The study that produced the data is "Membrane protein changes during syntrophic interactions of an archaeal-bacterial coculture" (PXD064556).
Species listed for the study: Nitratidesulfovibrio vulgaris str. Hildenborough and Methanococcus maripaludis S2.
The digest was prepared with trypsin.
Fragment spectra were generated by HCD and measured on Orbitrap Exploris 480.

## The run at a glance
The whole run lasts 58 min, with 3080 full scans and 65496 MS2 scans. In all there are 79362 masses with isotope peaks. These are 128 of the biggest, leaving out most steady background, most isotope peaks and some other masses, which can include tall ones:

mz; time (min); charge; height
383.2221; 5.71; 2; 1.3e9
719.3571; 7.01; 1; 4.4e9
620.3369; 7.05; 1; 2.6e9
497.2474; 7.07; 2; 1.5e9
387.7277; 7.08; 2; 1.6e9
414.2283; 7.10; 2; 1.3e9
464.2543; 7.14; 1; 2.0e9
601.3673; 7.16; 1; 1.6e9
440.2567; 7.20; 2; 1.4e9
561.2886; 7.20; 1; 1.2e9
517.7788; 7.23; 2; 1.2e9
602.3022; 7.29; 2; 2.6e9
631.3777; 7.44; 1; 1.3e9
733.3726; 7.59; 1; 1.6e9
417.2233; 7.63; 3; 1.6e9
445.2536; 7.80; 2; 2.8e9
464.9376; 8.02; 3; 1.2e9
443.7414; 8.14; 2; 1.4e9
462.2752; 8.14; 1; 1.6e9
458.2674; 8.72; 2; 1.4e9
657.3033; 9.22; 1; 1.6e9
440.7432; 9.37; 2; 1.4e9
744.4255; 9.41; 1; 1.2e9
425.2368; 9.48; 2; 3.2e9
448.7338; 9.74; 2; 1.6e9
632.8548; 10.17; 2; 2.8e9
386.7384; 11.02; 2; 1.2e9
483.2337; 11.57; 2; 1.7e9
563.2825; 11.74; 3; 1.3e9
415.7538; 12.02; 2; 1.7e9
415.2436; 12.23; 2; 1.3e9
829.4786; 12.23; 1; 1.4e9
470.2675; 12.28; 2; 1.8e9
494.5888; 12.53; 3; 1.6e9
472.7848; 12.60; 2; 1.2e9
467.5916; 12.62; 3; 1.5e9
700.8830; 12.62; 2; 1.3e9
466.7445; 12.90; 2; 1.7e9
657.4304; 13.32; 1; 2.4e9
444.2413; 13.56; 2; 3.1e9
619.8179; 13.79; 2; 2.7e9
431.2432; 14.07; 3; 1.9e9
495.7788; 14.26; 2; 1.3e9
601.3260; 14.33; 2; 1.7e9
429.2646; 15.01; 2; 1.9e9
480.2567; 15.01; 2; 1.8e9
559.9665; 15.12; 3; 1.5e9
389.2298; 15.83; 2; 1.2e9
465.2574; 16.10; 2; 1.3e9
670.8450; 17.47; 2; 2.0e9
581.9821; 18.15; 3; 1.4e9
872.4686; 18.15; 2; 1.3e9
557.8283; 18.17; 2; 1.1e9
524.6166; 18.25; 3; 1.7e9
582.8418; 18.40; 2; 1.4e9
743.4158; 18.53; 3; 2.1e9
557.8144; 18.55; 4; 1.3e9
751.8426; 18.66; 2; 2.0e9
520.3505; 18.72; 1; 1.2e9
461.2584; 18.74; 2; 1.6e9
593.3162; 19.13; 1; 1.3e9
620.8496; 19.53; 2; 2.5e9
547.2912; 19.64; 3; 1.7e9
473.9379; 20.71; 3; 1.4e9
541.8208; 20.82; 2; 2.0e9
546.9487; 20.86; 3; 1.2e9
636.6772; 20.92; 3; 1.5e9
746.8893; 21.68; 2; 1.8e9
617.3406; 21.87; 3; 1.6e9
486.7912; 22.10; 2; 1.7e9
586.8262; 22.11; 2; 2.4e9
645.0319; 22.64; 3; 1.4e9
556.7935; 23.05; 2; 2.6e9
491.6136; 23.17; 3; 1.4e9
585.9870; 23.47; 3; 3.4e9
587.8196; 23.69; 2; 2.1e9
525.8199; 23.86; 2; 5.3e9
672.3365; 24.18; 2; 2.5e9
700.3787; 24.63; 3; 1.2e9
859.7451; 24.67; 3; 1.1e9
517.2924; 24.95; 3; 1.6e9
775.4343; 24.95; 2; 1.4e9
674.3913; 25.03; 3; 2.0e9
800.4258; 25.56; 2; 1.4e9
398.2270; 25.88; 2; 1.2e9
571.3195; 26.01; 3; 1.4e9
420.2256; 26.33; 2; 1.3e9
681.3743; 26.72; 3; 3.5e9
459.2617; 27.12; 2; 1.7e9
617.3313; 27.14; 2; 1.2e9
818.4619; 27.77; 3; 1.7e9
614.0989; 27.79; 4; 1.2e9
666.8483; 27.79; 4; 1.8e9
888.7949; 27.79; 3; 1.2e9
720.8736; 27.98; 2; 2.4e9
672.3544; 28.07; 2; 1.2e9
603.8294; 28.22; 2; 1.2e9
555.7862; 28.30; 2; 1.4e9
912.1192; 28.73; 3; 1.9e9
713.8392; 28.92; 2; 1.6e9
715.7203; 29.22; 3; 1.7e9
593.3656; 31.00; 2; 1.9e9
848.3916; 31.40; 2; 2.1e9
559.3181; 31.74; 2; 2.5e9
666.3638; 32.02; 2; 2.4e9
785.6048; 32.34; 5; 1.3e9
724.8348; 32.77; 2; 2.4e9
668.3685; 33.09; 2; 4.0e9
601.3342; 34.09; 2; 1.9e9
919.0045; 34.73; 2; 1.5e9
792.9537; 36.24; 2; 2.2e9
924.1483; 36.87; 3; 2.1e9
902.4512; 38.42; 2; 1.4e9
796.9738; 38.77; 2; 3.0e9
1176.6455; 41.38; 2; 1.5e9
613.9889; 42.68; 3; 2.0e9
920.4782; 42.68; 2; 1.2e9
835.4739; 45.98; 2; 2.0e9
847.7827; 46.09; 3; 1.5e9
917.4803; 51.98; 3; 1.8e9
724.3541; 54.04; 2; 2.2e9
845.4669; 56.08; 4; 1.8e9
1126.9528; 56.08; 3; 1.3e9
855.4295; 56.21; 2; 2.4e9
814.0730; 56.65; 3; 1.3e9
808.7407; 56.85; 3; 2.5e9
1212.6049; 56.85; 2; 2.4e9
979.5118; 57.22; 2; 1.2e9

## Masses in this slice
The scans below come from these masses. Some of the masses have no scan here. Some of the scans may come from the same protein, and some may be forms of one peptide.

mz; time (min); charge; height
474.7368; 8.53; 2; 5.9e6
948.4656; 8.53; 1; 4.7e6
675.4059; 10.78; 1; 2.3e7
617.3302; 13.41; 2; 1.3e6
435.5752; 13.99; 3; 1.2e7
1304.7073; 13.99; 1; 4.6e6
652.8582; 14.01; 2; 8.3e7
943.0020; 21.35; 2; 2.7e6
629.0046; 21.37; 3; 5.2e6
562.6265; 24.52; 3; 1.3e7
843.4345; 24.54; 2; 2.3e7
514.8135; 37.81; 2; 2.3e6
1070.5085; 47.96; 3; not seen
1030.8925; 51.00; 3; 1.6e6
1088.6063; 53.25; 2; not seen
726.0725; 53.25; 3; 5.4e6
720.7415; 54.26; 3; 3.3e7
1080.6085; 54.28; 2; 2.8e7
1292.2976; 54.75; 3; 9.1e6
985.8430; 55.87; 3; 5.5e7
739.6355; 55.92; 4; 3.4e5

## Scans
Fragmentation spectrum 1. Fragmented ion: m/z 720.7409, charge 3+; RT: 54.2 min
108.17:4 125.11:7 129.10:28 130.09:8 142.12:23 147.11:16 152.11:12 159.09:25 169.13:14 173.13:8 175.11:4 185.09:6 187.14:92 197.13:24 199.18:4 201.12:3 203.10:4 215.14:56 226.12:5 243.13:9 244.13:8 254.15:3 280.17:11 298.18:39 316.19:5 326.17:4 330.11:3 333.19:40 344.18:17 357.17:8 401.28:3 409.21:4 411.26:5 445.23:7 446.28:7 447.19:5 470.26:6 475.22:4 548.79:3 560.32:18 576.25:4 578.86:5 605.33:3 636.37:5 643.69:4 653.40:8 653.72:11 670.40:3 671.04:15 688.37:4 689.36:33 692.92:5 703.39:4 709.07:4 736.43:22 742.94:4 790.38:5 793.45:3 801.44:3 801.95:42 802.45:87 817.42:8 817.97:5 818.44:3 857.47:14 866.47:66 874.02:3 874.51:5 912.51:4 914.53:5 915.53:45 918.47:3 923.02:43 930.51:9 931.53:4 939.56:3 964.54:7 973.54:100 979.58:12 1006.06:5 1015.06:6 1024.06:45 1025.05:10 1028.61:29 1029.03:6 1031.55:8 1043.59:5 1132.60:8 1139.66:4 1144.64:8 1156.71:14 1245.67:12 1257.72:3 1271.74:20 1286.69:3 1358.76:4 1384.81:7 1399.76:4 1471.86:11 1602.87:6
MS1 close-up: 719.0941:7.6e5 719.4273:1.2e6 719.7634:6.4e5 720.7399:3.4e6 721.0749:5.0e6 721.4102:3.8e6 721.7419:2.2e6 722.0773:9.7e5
Peptide call: LTTLEMSLDKLILENLWK
How sure: high
What each peak is: {"y16++": 973.54, "a2": 187.14, "y6": 802.45, "y14++": 866.47, "b2": 215.14, "y7": 915.53, "y17++": 1024.06, "y15++": 923.02, "y13++": 801.95, "y2": 333.19, "b3-H2O": 298.18, "b6": 689.36, "y8": 1028.61, "y1-H2O": 129.10, "Imm-W": 159.09, "b2-H2O": 197.13, "b13++": 736.43, "y10": 1271.74, "y4": 560.32, "int. TLE": 344.18, "y1": 147.11, "y9": 1156.71, "y14-H2O++": 857.47, "b11": 1245.67, "b13": 1471.86, "int. LE": 243.13, "int. DK": 244.13, "int. SL-CO": 173.13, "y1-NH3": 130.09, "b10": 1132.60, "y16-H2O++": 964.54, "y11": 1384.81, "y3": 446.28, "y17-H2O++": 1015.06, "int. TT-H2O": 185.09, "b4-H2O": 411.26, "int. MSLD": 447.19, "y10++": 636.37, "y11++": 692.92, "b3": 316.19, "y9++": 578.86, "b12": 1358.76, "int. TT": 203.10, "int. TLEM": 475.22, "int. TT-CO": 175.11, "int. TLE-H2O": 326.17, "y13-NH3++": 793.45, "int. SL": 201.12}

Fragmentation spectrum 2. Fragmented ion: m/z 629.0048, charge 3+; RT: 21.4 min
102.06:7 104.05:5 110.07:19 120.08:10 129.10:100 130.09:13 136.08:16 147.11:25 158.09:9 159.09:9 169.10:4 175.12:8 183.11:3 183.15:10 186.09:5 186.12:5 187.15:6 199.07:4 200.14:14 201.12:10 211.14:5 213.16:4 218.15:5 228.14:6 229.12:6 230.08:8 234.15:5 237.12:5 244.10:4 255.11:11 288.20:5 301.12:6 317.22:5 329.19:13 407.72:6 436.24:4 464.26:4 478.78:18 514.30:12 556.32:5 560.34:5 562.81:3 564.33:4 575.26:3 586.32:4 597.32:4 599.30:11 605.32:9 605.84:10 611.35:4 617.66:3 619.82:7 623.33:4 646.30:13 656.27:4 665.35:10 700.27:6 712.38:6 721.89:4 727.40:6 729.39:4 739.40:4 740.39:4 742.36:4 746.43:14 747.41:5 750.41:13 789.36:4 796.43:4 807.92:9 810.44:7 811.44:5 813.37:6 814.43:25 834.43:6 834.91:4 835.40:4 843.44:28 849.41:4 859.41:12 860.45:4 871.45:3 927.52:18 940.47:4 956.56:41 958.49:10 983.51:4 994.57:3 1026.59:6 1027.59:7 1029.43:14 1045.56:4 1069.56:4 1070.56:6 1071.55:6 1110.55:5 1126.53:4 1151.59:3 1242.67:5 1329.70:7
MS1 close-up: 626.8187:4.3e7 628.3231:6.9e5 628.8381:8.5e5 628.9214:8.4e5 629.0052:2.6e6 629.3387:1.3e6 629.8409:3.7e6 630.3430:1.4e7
Peptide call: AKADGLSSEVISKYTTSK
How sure: high
What each peak is: {"y1-H2O": 129.10, "y16++": 843.44, "y1": 147.11, "y7": 814.43, "y8": 927.52, "Imm-Y": 136.08, "b2": 200.14, "y1-NH3": 130.09, "y14++": 750.41, "b9": 859.41, "y5": 599.30, "y12++": 665.35, "b10": 958.49, "y15++": 807.92, "y17+++": 605.32, "y3-H2O++": 159.09, "Imm-E": 102.06, "y12": 1329.70, "y9 isotope": 1027.59, "b8-H2O": 712.38, "y9": 1026.59, "y16-H2O++": 834.43, "y7++": 407.72, "y6": 727.40, "b6": 556.32, "y11": 1242.67, "y2": 234.15, "precursor-NH3+++": 623.33, "b10-H2O": 940.47, "y8++": 464.26, "y7-H2O": 796.43, "y4": 436.24, "int. ADG": 244.10, "y13++": 721.89, "y16-NH3++": 834.91, "b2-NH3": 183.11}

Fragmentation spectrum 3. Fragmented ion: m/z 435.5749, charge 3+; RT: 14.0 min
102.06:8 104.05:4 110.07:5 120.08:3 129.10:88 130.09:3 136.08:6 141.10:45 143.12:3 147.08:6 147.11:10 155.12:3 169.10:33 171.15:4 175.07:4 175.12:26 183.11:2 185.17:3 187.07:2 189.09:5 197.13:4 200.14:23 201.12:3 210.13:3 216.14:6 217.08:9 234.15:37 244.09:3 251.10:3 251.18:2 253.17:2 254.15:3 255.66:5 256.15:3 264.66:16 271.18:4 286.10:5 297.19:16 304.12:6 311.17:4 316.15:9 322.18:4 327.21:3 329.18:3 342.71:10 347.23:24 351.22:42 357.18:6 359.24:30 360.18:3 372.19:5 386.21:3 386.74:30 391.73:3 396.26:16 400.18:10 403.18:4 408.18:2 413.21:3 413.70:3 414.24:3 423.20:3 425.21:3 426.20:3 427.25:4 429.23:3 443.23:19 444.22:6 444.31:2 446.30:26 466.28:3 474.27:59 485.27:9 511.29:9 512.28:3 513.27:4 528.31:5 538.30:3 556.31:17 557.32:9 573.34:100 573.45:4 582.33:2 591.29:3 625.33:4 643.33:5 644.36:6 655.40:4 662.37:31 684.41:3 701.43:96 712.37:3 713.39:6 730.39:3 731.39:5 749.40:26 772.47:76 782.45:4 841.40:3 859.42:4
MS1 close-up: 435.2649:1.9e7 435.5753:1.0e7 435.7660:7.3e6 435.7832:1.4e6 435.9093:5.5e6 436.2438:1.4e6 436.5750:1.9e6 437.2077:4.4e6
Relative to scan 2, this peptide measures about 580.29 Da lighter. Recurring here: scan 2's b2, b6, b9, y1 and y2. Moved by the same mass: that scan's y8 to 347.23 (y3 here), y9 to 446.30 (y4 here), y11 to 662.37 (y6 here), y12 to 749.40 (y7 here).
Peptide call: AKADGLSSEVISK
How sure: high
What each peak is: {"y1-H2O": 129.10, "y2": 234.15, "y6": 662.37, "y7": 749.40, "y4": 446.30, "y3": 347.23, "b2": 200.14, "b5": 443.23, "b6": 556.31, "y1": 147.11, "int. SEV": 316.15, "Imm-E": 102.06, "int. SSE": 304.12, "y2-H2O": 216.14, "y6-H2O": 644.36, "b7": 643.33, "int. SSE-H2O": 286.10, "y7-H2O": 731.39, "int. KADG": 372.19, "a6": 528.31, "int. SSEV": 403.18, "b9": 859.42, "b7++": 322.18, "b7-H2O": 625.33, "b3": 271.18, "b9-H2O": 841.40, "y1-NH3": 130.09, "int. ADG": 244.09, "b3-NH3": 254.15, "b6-H2O": 538.30, "b5-NH3": 426.20, "b8-H2O": 712.37, "int. SEVI": 429.23, "b5-H2O": 425.21, "b4": 386.21, "b2-NH3": 183.11, "b3-H2O": 253.17}

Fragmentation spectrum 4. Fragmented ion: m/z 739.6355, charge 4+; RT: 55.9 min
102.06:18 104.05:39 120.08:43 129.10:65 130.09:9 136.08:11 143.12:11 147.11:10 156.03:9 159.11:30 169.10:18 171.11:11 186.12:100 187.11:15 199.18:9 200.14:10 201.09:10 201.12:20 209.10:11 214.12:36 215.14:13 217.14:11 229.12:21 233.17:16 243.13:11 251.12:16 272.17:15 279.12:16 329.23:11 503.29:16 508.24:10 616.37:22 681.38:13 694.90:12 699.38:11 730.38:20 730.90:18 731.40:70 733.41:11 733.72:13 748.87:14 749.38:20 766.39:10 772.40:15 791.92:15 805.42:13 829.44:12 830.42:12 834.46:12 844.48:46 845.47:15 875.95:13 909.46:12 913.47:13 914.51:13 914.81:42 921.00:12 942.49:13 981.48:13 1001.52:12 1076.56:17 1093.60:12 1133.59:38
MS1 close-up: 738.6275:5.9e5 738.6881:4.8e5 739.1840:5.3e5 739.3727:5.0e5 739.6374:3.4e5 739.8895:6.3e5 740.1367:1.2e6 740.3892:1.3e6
Peptide call: NVSVDGTEKDLFKEFIGTMIDIENLK
How sure: fairly high
What each peak is: {"a2": 186.12, "y6": 731.40, "y1-H2O": 129.10, "y7": 844.48, "Imm-F": 120.08, "y24+++": 914.81, "Imm-M": 104.05, "y10": 1133.59, "b2": 214.12, "y5": 616.37, "Imm-E": 102.06, "y9": 1076.56, "y4": 503.29, "y1": 147.11, "y1-NH3": 130.09}

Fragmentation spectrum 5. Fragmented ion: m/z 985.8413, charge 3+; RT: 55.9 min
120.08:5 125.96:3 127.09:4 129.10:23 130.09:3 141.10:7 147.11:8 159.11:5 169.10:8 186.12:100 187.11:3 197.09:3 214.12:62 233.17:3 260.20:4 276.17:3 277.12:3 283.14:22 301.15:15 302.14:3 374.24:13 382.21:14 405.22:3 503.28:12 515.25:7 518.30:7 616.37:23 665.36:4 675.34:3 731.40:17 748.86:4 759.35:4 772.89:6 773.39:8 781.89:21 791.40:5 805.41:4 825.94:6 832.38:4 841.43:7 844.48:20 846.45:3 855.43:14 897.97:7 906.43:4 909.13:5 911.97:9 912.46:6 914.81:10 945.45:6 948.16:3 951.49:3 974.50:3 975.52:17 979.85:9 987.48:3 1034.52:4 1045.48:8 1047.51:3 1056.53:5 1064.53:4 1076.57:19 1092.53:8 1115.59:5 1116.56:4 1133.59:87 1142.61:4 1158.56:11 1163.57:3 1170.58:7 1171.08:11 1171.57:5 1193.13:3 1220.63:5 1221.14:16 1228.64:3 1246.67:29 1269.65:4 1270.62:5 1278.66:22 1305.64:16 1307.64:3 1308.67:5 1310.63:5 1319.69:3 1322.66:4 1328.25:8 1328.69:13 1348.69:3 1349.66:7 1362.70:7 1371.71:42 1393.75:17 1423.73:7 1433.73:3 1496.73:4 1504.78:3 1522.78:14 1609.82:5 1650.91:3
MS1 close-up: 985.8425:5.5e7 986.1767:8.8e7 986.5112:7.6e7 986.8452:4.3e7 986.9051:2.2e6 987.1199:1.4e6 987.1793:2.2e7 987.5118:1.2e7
The same neutral mass as scan 4, in a different charge state and at about the same time. The peaks in common include that scan's y1, y4, y5, y6, y7, y9, y10 and y24+++.
Peptide call: NVSVDGTEKDLFKEFIGTMIDIENLK
How sure: high
What each peak is: {"a2": 186.12, "y10": 1133.59, "b2": 214.12, "y24++": 1371.71, "y11": 1246.67, "y1-H2O": 129.10, "y5": 616.37, "b3-H2O": 283.14, "y22++": 1278.66, "b14++": 781.89, "y7": 844.48, "y9": 1076.57, "y12": 1393.75, "y6": 731.40, "y8": 975.52, "b12": 1305.64, "y21++": 1221.14, "b3": 301.15, "b15++": 855.43, "b4-H2O": 382.21, "y13": 1522.78, "y3": 374.24, "y4": 503.28, "b21++ isotope": 1171.08, "b11": 1158.56, "y24+++": 914.81, "b16++": 911.97, "precursor-H2O+++": 979.85, "y1": 147.11, "int. VS-H2O": 169.10, "b10": 1045.48, "b14-H2O++ isotope": 773.39, "y24-H2O++": 1362.70, "b21++": 1170.58, "b5": 515.25, "y14++": 825.94, "b14-H2O++": 772.89, "y10-H2O": 1115.59, "Imm-F": 120.08, "int. VS-CO": 159.11, "b19++": 1056.53, "y2": 260.20, "y10-NH3": 1116.56, "y22-H2O++": 1269.65, "int. VS": 187.11, "y1-NH3": 130.09, "b13": 1433.73, "int. FKE": 405.22, "int. EF": 277.12, "int. FK": 276.17, "int. SVD": 302.14, "b19-H2O++": 1047.51, "y13-H2O": 1504.78, "b2-NH3": 197.09}

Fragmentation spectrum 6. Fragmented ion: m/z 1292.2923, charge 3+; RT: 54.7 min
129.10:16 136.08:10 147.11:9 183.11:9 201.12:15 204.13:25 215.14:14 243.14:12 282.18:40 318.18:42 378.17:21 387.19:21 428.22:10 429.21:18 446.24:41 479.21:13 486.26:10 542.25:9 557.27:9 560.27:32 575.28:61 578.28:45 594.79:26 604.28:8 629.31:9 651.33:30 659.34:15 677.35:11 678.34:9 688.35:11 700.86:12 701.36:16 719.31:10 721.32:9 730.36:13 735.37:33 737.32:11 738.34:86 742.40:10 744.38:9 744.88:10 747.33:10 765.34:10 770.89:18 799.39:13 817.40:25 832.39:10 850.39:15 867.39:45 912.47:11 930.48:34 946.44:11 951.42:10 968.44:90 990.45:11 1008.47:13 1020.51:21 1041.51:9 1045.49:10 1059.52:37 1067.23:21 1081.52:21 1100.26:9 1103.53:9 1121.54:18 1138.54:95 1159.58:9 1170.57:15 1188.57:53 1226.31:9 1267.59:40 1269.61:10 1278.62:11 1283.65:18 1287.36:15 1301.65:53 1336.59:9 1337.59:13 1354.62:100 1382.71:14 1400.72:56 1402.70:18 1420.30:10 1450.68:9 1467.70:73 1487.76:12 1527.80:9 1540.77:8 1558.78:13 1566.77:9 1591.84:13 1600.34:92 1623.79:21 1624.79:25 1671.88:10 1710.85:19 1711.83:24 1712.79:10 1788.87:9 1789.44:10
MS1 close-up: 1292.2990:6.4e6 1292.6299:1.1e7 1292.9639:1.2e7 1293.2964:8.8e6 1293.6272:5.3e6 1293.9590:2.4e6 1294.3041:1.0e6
Peptide call: ELSETKEIEEIVSALDGTGYSGVLSEGLTEYEQNGK
How sure: high
What each peak is: {"y12": 1354.62, "y10": 1138.54, "y8": 968.44, "y6": 738.34, "y13": 1467.70, "y5": 575.28, "b12": 1400.72, "b10": 1188.57, "b11": 1301.65, "y7": 867.39, "y3": 318.18, "y4": 446.24, "y11": 1267.59, "b9": 1059.52, "b8": 930.48, "b13-H2O++": 735.37, "b11++": 651.33, "b10++": 594.79, "b7": 817.40, "y2": 204.13, "y15 isotope": 1624.79, "y15": 1623.79, "int. SALD": 387.19, "y9": 1081.52, "y4-NH3": 429.21, "b14-H2O++": 770.89, "b11-H2O": 1283.65, "y1-H2O": 129.10, "b12++ isotope": 701.36, "int. LS": 201.12, "b12-H2O": 1382.71, "a2": 215.14, "b14": 1558.78, "b7-H2O": 799.39, "y12-NH3": 1337.59, "b12++": 700.86, "b13": 1487.76, "b2": 243.14, "b6": 688.35, "b8-H2O": 912.47, "y25-H2O++": 1278.62, "y4-H2O": 428.22, "b15": 1671.88, "b13++ isotope": 744.88, "Imm-Y": 136.08, "y1": 147.11, "b5-H2O": 542.25, "int. LS-H2O": 183.11, "b13++": 744.38, "y6-NH3": 721.32, "b9-H2O": 1041.51, "y14": 1566.77, "y5-H2O": 557.27, "y13-NH3": 1450.68, "b14-H2O": 1540.77}

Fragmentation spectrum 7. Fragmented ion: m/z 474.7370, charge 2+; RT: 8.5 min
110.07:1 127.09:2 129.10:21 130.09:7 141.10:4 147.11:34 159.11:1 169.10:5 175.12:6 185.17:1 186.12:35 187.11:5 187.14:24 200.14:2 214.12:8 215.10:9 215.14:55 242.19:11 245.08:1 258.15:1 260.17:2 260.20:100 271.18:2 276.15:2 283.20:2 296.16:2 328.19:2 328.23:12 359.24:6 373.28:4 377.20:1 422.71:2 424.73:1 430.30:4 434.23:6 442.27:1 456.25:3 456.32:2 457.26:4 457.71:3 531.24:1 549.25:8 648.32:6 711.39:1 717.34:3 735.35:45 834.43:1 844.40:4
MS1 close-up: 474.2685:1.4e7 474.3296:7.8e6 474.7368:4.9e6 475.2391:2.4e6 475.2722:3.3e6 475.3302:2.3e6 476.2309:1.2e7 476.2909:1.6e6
Peptide call: NVSVDGTEK
How sure: high
What each peak is: {"y7": 735.35, "a2": 186.12, "y1": 147.11, "y1-H2O": 129.10, "b2": 214.12, "y5": 549.25, "y1-NH3": 130.09, "y4": 434.23, "y6": 648.32, "y7-H2O": 717.34, "y2": 276.15, "y8": 834.43, "y2-H2O": 258.15, "y3": 377.20, "y5-H2O": 531.24}

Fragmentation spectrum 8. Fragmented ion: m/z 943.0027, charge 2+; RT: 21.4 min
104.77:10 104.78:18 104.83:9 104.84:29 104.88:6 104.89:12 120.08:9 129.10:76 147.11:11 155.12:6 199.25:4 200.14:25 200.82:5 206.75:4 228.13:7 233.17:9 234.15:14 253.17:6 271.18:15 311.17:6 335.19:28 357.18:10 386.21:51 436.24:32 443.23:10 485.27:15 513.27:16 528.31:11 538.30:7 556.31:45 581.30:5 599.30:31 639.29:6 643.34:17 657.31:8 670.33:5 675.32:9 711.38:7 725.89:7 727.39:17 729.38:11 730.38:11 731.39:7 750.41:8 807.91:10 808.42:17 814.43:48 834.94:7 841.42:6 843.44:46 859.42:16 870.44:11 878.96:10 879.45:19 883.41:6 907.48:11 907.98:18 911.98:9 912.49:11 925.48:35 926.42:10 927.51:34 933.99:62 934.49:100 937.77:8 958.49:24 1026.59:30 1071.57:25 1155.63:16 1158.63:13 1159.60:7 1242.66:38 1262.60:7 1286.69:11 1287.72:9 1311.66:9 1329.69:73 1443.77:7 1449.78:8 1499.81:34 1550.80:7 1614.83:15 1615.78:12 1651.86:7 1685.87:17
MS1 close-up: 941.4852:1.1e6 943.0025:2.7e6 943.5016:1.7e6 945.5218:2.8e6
Same neutral mass as scan 2, in a different charge state and at about the same time. The peaks in common include that scan's y7, y8, y9, y11, y12, y14++, y15++ and y16++.
Peptide call: AKADGLSSEVISKYTTSK
How sure: high
What each peak is: {"precursor-NH3++": 934.49, "y1-H2O": 129.10, "y12": 1329.69, "precursor-H2O++": 933.99, "b4": 386.21, "y7": 814.43, "y16++": 843.44, "b6": 556.31, "y11": 1242.66, "y8": 927.51, "y14": 1499.81, "y4": 436.24, "y5": 599.30, "y9": 1026.59, "y3": 335.19, "b2": 200.14, "b11": 1071.57, "b10": 958.49, "y17++ isotope": 907.98, "y15++ isotope": 808.42, "y16": 1685.87, "y6": 727.39, "b7": 643.34, "b9": 859.42, "y10": 1155.63, "b3": 271.18, "y15": 1614.83, "y2": 234.15, "y17++": 907.48, "y1": 147.11, "a6": 528.31, "b8": 730.38, "b13": 1286.69, "y15++": 807.91, "int. ADGL": 357.18, "b5": 443.23, "y14++": 750.41, "b14": 1449.78, "b16": 1651.86, "b6-H2O": 538.30, "b15": 1550.80, "b3-H2O": 253.17, "b9-H2O": 841.42, "y5-H2O": 581.30}

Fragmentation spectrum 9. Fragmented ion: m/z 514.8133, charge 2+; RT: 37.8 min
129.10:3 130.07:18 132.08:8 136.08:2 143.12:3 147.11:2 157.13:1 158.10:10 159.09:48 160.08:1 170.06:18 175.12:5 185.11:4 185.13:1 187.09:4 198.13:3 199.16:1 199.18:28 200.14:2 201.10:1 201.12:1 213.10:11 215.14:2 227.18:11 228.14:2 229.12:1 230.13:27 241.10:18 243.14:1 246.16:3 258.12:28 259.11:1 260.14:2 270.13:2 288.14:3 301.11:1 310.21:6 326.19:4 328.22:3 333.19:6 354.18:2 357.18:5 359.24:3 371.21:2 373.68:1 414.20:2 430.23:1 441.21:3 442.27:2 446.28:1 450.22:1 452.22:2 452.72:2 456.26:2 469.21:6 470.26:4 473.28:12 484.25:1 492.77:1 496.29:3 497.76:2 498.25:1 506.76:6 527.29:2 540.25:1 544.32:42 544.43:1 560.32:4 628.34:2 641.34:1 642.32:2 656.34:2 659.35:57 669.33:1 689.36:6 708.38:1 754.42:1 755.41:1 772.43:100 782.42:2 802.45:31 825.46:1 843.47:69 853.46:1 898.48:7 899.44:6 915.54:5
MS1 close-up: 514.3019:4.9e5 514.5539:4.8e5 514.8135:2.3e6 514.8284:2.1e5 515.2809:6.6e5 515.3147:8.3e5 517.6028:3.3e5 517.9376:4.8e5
Compared with scan 1, the neutral mass is about 1131.59 Da lighter. The peaks in common include scan 1's y1, y2, y3, y4, y6 and y7. Moved by the same mass: that scan's b12 to 227.18 (b2 here).
Peptide call: LILENLWK
How sure: high
What each peak is: {"Imm-W": 159.09, "y6": 802.45, "a2": 199.18, "b2": 227.18, "y2": 333.19, "y5": 689.36, "int. LEN": 357.18, "y7": 915.54, "int. ILEN": 470.26, "y4": 560.32, "y1-H2O": 129.10, "y1": 147.11, "y3": 446.28}

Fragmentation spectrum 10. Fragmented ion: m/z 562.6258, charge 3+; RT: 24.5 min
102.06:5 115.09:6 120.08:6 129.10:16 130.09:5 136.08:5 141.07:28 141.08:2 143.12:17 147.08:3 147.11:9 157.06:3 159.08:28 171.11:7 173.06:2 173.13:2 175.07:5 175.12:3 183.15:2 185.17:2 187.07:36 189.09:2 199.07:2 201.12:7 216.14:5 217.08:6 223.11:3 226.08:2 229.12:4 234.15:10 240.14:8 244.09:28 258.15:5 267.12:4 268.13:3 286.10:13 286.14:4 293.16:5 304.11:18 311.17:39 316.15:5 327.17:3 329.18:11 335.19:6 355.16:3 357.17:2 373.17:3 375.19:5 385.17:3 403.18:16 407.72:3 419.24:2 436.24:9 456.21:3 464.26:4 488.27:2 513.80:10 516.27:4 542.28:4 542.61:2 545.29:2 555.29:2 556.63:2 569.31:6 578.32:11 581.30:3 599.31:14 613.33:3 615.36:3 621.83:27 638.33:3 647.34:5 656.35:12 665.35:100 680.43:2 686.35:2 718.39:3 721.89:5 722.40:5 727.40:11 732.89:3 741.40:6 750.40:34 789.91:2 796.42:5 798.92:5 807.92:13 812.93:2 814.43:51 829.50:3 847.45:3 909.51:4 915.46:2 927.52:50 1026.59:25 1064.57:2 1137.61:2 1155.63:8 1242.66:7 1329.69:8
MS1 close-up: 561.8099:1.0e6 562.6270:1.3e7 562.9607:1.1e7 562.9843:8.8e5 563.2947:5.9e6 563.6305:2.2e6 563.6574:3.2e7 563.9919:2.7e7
Relative to scan 8, this peptide measures about 199.14 Da lighter. Recurring here: that scan's y7, y8, y9, y10, y11, y12, y14++ and y15++. Shifted by that mass: scan 8's b4 to 187.07 (b2 here), b5 to 244.09 (b3 here), b6 to 357.17 (b4 here).
Peptide call: ADGLSSEVISKYTTSK
How sure: high
What each peak is: {"y12++": 665.35, "y7": 814.43, "y8": 927.52, "b2": 187.07, "y14++": 750.40, "b3": 244.09, "a2": 159.08, "y11++": 621.83, "y9": 1026.59, "int. SSE": 304.11, "int. GL-CO": 143.12, "int. SSEV": 403.18, "y1-H2O": 129.10, "y5": 599.31, "y15++": 807.92, "int. SSE-H2O": 286.10, "y12-H2O++": 656.35, "y6": 727.40, "y10++": 578.32, "a4": 329.18, "y9++": 513.80, "y2": 234.15, "y4": 436.24, "y1": 147.11, "y10": 1155.63, "int. GLS-H2O": 240.14, "y12": 1329.69, "int. GL": 171.11, "y11": 1242.66, "int. LS": 201.12, "y3": 335.19, "y14-H2O++": 741.40, "y10-H2O++": 569.31, "int. SE": 217.08, "y15-H2O++": 798.92, "int. GLS": 258.15, "int. SS": 175.07, "y2-H2O": 216.14, "Imm-E": 102.06, "int. SEV": 316.15, "Imm-Y": 136.08, "y1-NH3": 130.09, "y13++ isotope": 722.40, "y7-H2O": 796.42, "y13++": 721.89, "y8-H2O": 909.51, "y8++": 464.26, "int. DGL": 286.14, "int. EV": 229.12, "y5-H2O": 581.30, "int. SS-CO": 147.08, "y7++": 407.72, "int. DGLS": 373.17, "y11-NH3++": 613.33, "int. SS-H2O": 157.06, "b4": 357.17, "int. DG": 173.06, "precursor-H2O+++": 556.63, "b3-H2O": 226.08, "int. SE-H2O": 199.07, "y10-H2O": 1137.61, "int. TS": 189.09, "int. LS-CO": 173.13}

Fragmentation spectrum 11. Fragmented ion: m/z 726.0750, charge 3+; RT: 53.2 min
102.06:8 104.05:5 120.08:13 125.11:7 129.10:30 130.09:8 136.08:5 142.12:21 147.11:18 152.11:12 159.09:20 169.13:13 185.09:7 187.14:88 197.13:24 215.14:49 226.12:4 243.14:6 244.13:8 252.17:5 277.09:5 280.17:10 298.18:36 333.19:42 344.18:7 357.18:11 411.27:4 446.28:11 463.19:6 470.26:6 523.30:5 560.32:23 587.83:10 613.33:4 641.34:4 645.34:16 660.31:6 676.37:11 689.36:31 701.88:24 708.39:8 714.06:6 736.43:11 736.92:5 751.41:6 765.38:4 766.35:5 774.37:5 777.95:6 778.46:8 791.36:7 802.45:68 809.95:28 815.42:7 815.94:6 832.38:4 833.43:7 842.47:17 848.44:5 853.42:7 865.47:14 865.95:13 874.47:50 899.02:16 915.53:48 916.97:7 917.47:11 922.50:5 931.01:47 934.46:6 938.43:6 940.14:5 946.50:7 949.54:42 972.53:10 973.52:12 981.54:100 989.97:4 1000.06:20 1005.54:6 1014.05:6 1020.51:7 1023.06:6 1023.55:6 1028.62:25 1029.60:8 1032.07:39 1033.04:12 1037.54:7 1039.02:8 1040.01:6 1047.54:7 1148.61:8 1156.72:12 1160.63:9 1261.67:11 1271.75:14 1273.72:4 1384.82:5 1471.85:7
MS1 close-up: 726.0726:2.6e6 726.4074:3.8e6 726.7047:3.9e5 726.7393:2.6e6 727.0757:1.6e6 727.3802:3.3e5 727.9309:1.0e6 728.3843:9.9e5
Compared with scan 1, this peptide measures about 16.00 Da heavier. Shared peaks include scan 1's y3, y4, y6, y7, y8, y9, y10 and y11. Shifted by that mass, divided by the ion's charge: that scan's b11 to 1261.67, y13++ to 809.95, y14++ to 874.47, y15++ to 931.01, y16++ to 981.54.
Peptide call: LTTLEM(+15.99)SLDKLILENLWK
How sure: high
What each peak is: {"y16++": 981.54, "a2": 187.14, "y6": 802.45, "y14++": 874.47, "b2": 215.14, "y7": 915.53, "y15++": 931.01, "y16-CH4SO++": 949.54, "y2": 333.19, "y17++": 1032.07, "b3-H2O": 298.18, "y5": 689.36, "y1-H2O": 129.10, "y13++": 809.95, "y8": 1028.62, "b2-H2O": 197.13, "y4": 560.32, "Imm-W": 159.09, "y17-CH4SO++": 1000.06, "y1": 147.11, "y14-CH4SO++": 842.47, "y15-CH4SO++": 899.02, "y10": 1271.75, "y14-H2O++": 865.47, "y9": 1156.72, "int. LEN": 357.18, "b11": 1261.67, "y3": 446.28, "y12++": 736.43, "y16-H2O++": 972.53, "int. DK": 244.13, "y1-NH3": 130.09, "Imm-E": 102.06, "y12": 1471.85, "int. TLE": 344.18, "int. LE": 243.14, "int. ILEN": 470.26, "y17-NH3++": 1023.55, "int. M(+15.99)SLD": 463.19, "y13-CH4SO++": 777.95, "y17-H2O++": 1023.06, "b7-H2O": 774.37, "y11": 1384.82, "int. EM(+15.99)": 277.09, "Imm-M": 104.05, "b4-H2O": 411.27}

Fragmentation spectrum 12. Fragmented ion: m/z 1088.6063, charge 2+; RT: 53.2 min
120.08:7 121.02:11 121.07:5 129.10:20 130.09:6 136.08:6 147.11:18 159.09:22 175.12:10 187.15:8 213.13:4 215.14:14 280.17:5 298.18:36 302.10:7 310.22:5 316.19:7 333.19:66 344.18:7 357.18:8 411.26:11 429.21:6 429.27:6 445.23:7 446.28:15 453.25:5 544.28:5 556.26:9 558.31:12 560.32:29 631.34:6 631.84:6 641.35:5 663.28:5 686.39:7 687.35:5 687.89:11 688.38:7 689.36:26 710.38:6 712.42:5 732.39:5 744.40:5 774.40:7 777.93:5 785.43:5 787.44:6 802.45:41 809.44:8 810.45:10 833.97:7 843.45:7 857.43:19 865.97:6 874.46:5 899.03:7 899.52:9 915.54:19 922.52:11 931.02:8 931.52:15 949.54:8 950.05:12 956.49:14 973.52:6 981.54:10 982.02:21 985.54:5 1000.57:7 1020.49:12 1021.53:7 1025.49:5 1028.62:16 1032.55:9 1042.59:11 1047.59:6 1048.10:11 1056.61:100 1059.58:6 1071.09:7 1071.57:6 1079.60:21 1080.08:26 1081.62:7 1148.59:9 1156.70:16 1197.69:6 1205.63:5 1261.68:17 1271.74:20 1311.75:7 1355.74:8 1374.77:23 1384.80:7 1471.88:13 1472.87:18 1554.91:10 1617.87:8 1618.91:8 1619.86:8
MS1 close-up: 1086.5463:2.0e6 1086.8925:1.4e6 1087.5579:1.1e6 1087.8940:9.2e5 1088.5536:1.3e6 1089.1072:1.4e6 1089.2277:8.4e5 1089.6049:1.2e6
Same neutral mass as scan 11, in a different charge state and at about the same time. Recurring here: that scan's y8, y9, y10, y11, y12, y14++, y15++ and y16++.
Peptide call: LTTLEM(+15.99)SLDKLILENLWK
How sure: high
What each peak is: {"precursor-CH4SO++": 1056.61, "y2": 333.19, "y6": 802.45, "b3-H2O": 298.18, "y4": 560.32, "y5": 689.36, "precursor-NH3++": 1080.08, "b12": 1374.77, "Imm-W": 159.09, "precursor-H2O++": 1079.60, "y1-H2O": 129.10, "y10": 1271.74, "y7": 915.54, "y12 isotope": 1472.87, "y1": 147.11, "b11": 1261.68, "y9": 1156.70, "y8": 1028.62, "y3": 446.28, "y15++ isotope": 931.52, "b2": 215.14, "b9-CH4SO": 956.49, "y12": 1471.88, "y16-CH4SO++ isotope": 950.05, "b5": 558.31, "b9": 1020.49, "b4-H2O": 411.26, "b12++": 687.89, "b16++": 922.52, "y16++": 981.54, "b10": 1148.59, "int. LEN": 357.18, "y13": 1618.91, "y15++": 931.02, "y16-CH4SO++": 949.54, "a2": 187.15, "y11": 1384.80, "b3": 316.19, "int. TTLE": 445.23, "int. TLE": 344.18, "b4": 429.27, "b15++": 865.97, "y1-NH3": 130.09, "b11++ isotope": 631.84, "b11++": 631.34, "y14++": 874.46, "y6-NH3": 785.43}

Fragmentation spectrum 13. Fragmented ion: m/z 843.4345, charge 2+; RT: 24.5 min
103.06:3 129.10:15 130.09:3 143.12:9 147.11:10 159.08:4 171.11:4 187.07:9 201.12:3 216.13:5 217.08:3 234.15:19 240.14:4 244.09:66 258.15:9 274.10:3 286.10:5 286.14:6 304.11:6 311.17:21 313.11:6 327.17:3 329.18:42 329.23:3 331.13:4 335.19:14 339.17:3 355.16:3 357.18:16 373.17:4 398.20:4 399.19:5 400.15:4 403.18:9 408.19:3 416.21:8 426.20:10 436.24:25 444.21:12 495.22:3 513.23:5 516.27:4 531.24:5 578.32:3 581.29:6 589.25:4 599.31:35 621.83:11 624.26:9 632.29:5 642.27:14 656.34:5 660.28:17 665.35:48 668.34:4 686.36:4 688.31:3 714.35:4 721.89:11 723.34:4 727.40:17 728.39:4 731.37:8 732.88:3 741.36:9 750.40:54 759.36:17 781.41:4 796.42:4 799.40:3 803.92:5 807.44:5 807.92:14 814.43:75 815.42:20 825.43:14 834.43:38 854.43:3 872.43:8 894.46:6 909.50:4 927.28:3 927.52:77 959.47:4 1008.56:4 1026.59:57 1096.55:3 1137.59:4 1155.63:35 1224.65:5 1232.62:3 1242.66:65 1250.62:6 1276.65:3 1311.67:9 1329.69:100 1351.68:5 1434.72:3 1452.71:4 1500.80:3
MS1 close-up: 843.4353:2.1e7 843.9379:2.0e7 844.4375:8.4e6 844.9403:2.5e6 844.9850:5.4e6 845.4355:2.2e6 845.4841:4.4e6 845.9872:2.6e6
Same neutral mass as scan 10, in a different charge state and at about the same time. The peaks in common include scan 10's y10++, y11, y11++, y12, y12++, y13++, y14++ and y15++.
Peptide call: ADGLSSEVISKYTTSK
How sure: high
What each peak is: {"y12": 1329.69, "y8": 927.52, "y7": 814.43, "b3": 244.09, "y11": 1242.66, "y9": 1026.59, "y14++": 750.40, "y12++": 665.35, "a4": 329.18, "precursor-H2O++": 834.43, "y10": 1155.63, "y5": 599.31, "y4": 436.24, "y2": 234.15, "b8": 759.36, "y6": 727.40, "b7": 660.28, "b4": 357.18, "y1-H2O": 129.10, "y3": 335.19, "b7-H2O": 642.27, "y15++": 807.92, "b5": 444.21, "y11++": 621.83, "y13++": 721.89, "y1": 147.11, "b5-H2O": 426.20, "b2": 187.07, "int. GL-CO": 143.12, "int. GLS": 258.15, "int. SSEV": 403.18, "a5": 416.21, "b9": 872.43, "b12": 1250.62, "int. SSE": 304.11, "y5-H2O": 581.29, "int. DGL": 286.14, "y11-H2O": 1224.65, "b6-H2O": 513.23, "int. SSE-H2O": 286.10, "a7": 632.29, "y12-H2O++": 656.34, "y2-H2O": 216.13, "b6": 531.24, "b13": 1351.68, "a2": 159.08, "y8-H2O": 909.50, "b10": 959.47, "int. GLS-H2O": 240.14, "b14": 1452.71, "int. DGLS": 373.17, "y7-H2O": 796.42, "int. GL": 171.11, "y10++": 578.32, "int. LS": 201.12, "y15-NH3++": 799.40, "b12-H2O": 1232.62, "b14-H2O": 1434.72, "b9-H2O": 854.43, "y1-NH3": 130.09, "int. SE": 217.08, "b4-H2O": 339.17}

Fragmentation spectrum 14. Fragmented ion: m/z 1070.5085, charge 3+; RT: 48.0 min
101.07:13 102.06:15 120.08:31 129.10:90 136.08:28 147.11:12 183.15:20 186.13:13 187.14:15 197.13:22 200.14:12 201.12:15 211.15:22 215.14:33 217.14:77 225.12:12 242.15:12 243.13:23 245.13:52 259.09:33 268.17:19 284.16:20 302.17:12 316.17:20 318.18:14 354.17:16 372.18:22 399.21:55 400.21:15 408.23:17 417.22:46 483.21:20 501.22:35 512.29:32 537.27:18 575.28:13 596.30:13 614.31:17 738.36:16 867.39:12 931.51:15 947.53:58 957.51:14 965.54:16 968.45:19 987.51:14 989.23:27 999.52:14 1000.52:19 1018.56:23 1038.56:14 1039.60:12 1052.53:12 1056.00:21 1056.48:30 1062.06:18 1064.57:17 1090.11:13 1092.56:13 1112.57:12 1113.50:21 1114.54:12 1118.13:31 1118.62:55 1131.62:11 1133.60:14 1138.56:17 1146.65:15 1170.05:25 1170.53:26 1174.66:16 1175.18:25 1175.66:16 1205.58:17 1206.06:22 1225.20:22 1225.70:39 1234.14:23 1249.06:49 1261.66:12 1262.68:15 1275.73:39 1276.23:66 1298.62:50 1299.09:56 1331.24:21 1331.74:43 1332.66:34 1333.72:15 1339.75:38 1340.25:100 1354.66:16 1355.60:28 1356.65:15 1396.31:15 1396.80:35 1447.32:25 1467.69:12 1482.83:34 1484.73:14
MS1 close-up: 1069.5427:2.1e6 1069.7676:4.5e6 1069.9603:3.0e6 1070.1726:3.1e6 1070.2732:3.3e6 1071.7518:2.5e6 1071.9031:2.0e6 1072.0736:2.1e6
Relative to scan 6, this peptide measures about 665.35 Da lighter. The peaks in common include that scan's b2, y1, y3, y5, y6, y7, y8 and y10.
Peptide call: EIEEIVSALDGTGYSGVLSEGLTEYEQNGK plus a sodium ion in place of a proton (+21.982 Da), site not determined
How sure: fairly high
What each peak is: {"y1-H2O": 129.10, "y25++": 1298.62, "y24++": 1249.06, "b4": 501.22, "a2": 215.14, "Imm-Y": 136.08, "y22++": 1170.05, "b2": 243.13, "b3": 372.18, "y20++": 1056.00, "y21++": 1113.50, "b4-H2O": 483.21, "y8": 968.45, "b5": 614.31, "y10": 1138.56, "y23++": 1205.58, "y6": 738.36, "b3-H2O": 354.17, "a1": 102.06, "y3": 318.18, "y2-H2O": 186.13, "Imm-Q": 101.07, "b5-H2O": 596.30, "y5": 575.28, "y1": 147.11, "y7": 867.39, "b2-H2O": 225.12}

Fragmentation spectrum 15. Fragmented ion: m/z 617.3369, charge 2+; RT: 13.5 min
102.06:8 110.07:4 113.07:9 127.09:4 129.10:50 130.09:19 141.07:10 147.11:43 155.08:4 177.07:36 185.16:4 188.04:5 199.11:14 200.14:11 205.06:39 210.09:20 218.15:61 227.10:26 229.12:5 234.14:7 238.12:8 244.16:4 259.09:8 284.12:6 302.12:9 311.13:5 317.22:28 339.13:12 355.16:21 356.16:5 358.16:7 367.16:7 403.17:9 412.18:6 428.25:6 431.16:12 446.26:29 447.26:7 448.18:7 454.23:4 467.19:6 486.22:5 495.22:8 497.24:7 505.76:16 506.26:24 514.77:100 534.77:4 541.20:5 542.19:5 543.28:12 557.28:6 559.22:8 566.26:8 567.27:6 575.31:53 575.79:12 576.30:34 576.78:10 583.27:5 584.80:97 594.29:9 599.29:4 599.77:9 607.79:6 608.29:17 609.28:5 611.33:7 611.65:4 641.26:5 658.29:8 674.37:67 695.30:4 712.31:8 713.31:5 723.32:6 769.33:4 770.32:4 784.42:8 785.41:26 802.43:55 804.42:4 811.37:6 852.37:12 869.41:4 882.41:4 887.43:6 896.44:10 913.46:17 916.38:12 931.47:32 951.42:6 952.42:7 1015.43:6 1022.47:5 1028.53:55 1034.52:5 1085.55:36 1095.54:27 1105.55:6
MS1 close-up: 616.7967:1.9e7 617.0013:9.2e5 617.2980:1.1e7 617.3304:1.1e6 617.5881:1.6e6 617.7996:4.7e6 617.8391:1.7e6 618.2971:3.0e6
Peptide call: unassigned

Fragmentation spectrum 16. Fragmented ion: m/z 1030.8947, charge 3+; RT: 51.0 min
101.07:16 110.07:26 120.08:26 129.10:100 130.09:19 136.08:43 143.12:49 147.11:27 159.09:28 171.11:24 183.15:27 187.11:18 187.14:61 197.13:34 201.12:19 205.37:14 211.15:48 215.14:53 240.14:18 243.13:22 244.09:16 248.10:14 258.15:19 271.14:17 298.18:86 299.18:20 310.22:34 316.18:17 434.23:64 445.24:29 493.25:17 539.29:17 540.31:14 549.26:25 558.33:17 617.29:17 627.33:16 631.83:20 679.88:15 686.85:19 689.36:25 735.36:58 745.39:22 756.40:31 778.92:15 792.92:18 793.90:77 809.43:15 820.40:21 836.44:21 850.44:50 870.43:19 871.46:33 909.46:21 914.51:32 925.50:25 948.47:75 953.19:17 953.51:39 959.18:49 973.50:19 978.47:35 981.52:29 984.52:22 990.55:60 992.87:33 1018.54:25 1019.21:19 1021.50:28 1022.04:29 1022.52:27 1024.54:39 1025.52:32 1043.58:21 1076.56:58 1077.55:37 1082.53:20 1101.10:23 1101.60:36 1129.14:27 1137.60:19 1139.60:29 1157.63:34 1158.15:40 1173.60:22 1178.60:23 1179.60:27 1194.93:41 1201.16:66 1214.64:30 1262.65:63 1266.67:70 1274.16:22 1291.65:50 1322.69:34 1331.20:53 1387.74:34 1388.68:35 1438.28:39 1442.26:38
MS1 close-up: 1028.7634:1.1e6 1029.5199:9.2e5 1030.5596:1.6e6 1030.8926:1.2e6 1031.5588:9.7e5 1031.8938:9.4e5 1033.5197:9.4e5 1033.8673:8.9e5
Peptide call: LTTLEMSLDKLILENLWKNVSVDGTEK selected as M+1
How sure: high
What each peak is: {"y1-H2O": 129.10, "b3-H2O": 298.18, "y9": 948.47, "y22++": 1266.67, "y21++": 1201.16, "y4": 434.23, "y11": 1262.65, "a2": 187.14, "y7": 735.36, "y10": 1076.56, "y23++": 1331.20, "b2": 215.14, "y25+++": 959.18, "precursor-H2O+++": 1024.54, "y25++": 1438.28, "y19++ isotope": 1101.60, "b2-H2O": 197.13, "y23-NH3++": 1322.69, "y24++": 1387.74, "y20++": 1157.63, "y26+++": 992.87, "b8-H2O": 871.46, "b16++": 914.51, "Imm-W": 159.09, "y1": 147.11, "y24+++": 925.50, "b6": 689.36, "y5": 549.26, "y19++": 1101.10, "y13++": 745.39, "y18++": 1043.58, "y11++": 631.83, "y1-NH3": 130.09, "y2-H2O": 258.15, "b3": 316.18, "b12++": 679.88, "b5-H2O": 540.31}

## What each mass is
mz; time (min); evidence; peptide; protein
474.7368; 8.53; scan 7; NVSVDGTEK; atpC
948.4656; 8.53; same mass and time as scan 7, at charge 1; NVSVDGTEK; atpC
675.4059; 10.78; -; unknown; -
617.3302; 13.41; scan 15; unknown; -
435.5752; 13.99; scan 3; AKADGLSSEVISK; atpC
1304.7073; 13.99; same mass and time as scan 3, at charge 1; AKADGLSSEVISK; atpC
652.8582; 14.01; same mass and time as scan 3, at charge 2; AKADGLSSEVISK; atpC
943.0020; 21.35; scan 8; AKADGLSSEVISKYTTSK; atpC
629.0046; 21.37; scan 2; AKADGLSSEVISKYTTSK; atpC
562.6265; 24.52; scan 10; ADGLSSEVISKYTTSK; atpC
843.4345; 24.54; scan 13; ADGLSSEVISKYTTSK; atpC
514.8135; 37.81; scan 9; LILENLWK; atpC
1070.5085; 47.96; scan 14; EIEEIVSALDGTGYSGVLSEGLTEYEQNGK, carrying a sodium ion in place of a proton (+21.982 Da) at an undetermined site; atpC
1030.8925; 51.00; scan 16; LTTLEMSLDKLILENLWKNVSVDGTEK selected as M+1; atpC
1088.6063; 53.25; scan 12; LTTLEM(+15.99)SLDKLILENLWK; atpC
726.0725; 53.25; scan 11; LTTLEM(+15.99)SLDKLILENLWK; atpC
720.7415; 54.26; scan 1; LTTLEMSLDKLILENLWK; atpC
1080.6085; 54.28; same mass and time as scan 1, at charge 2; LTTLEMSLDKLILENLWK; atpC
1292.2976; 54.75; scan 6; ELSETKEIEEIVSALDGTGYSGVLSEGLTEYEQNGK; atpC
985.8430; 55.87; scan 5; NVSVDGTEKDLFKEFIGTMIDIENLK; atpC
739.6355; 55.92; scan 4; NVSVDGTEKDLFKEFIGTMIDIENLK; atpC

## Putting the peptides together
- Scans 1, 2, 3, 4, 5, 6, 7, 8, 9, 10, 11, 12, 13, 14 and 16: 10 peptides of A-type ATP synthase subunit C (atpC, Q6LYE9). These scans cover residues 178-257 and 262-279 of its 391 residues.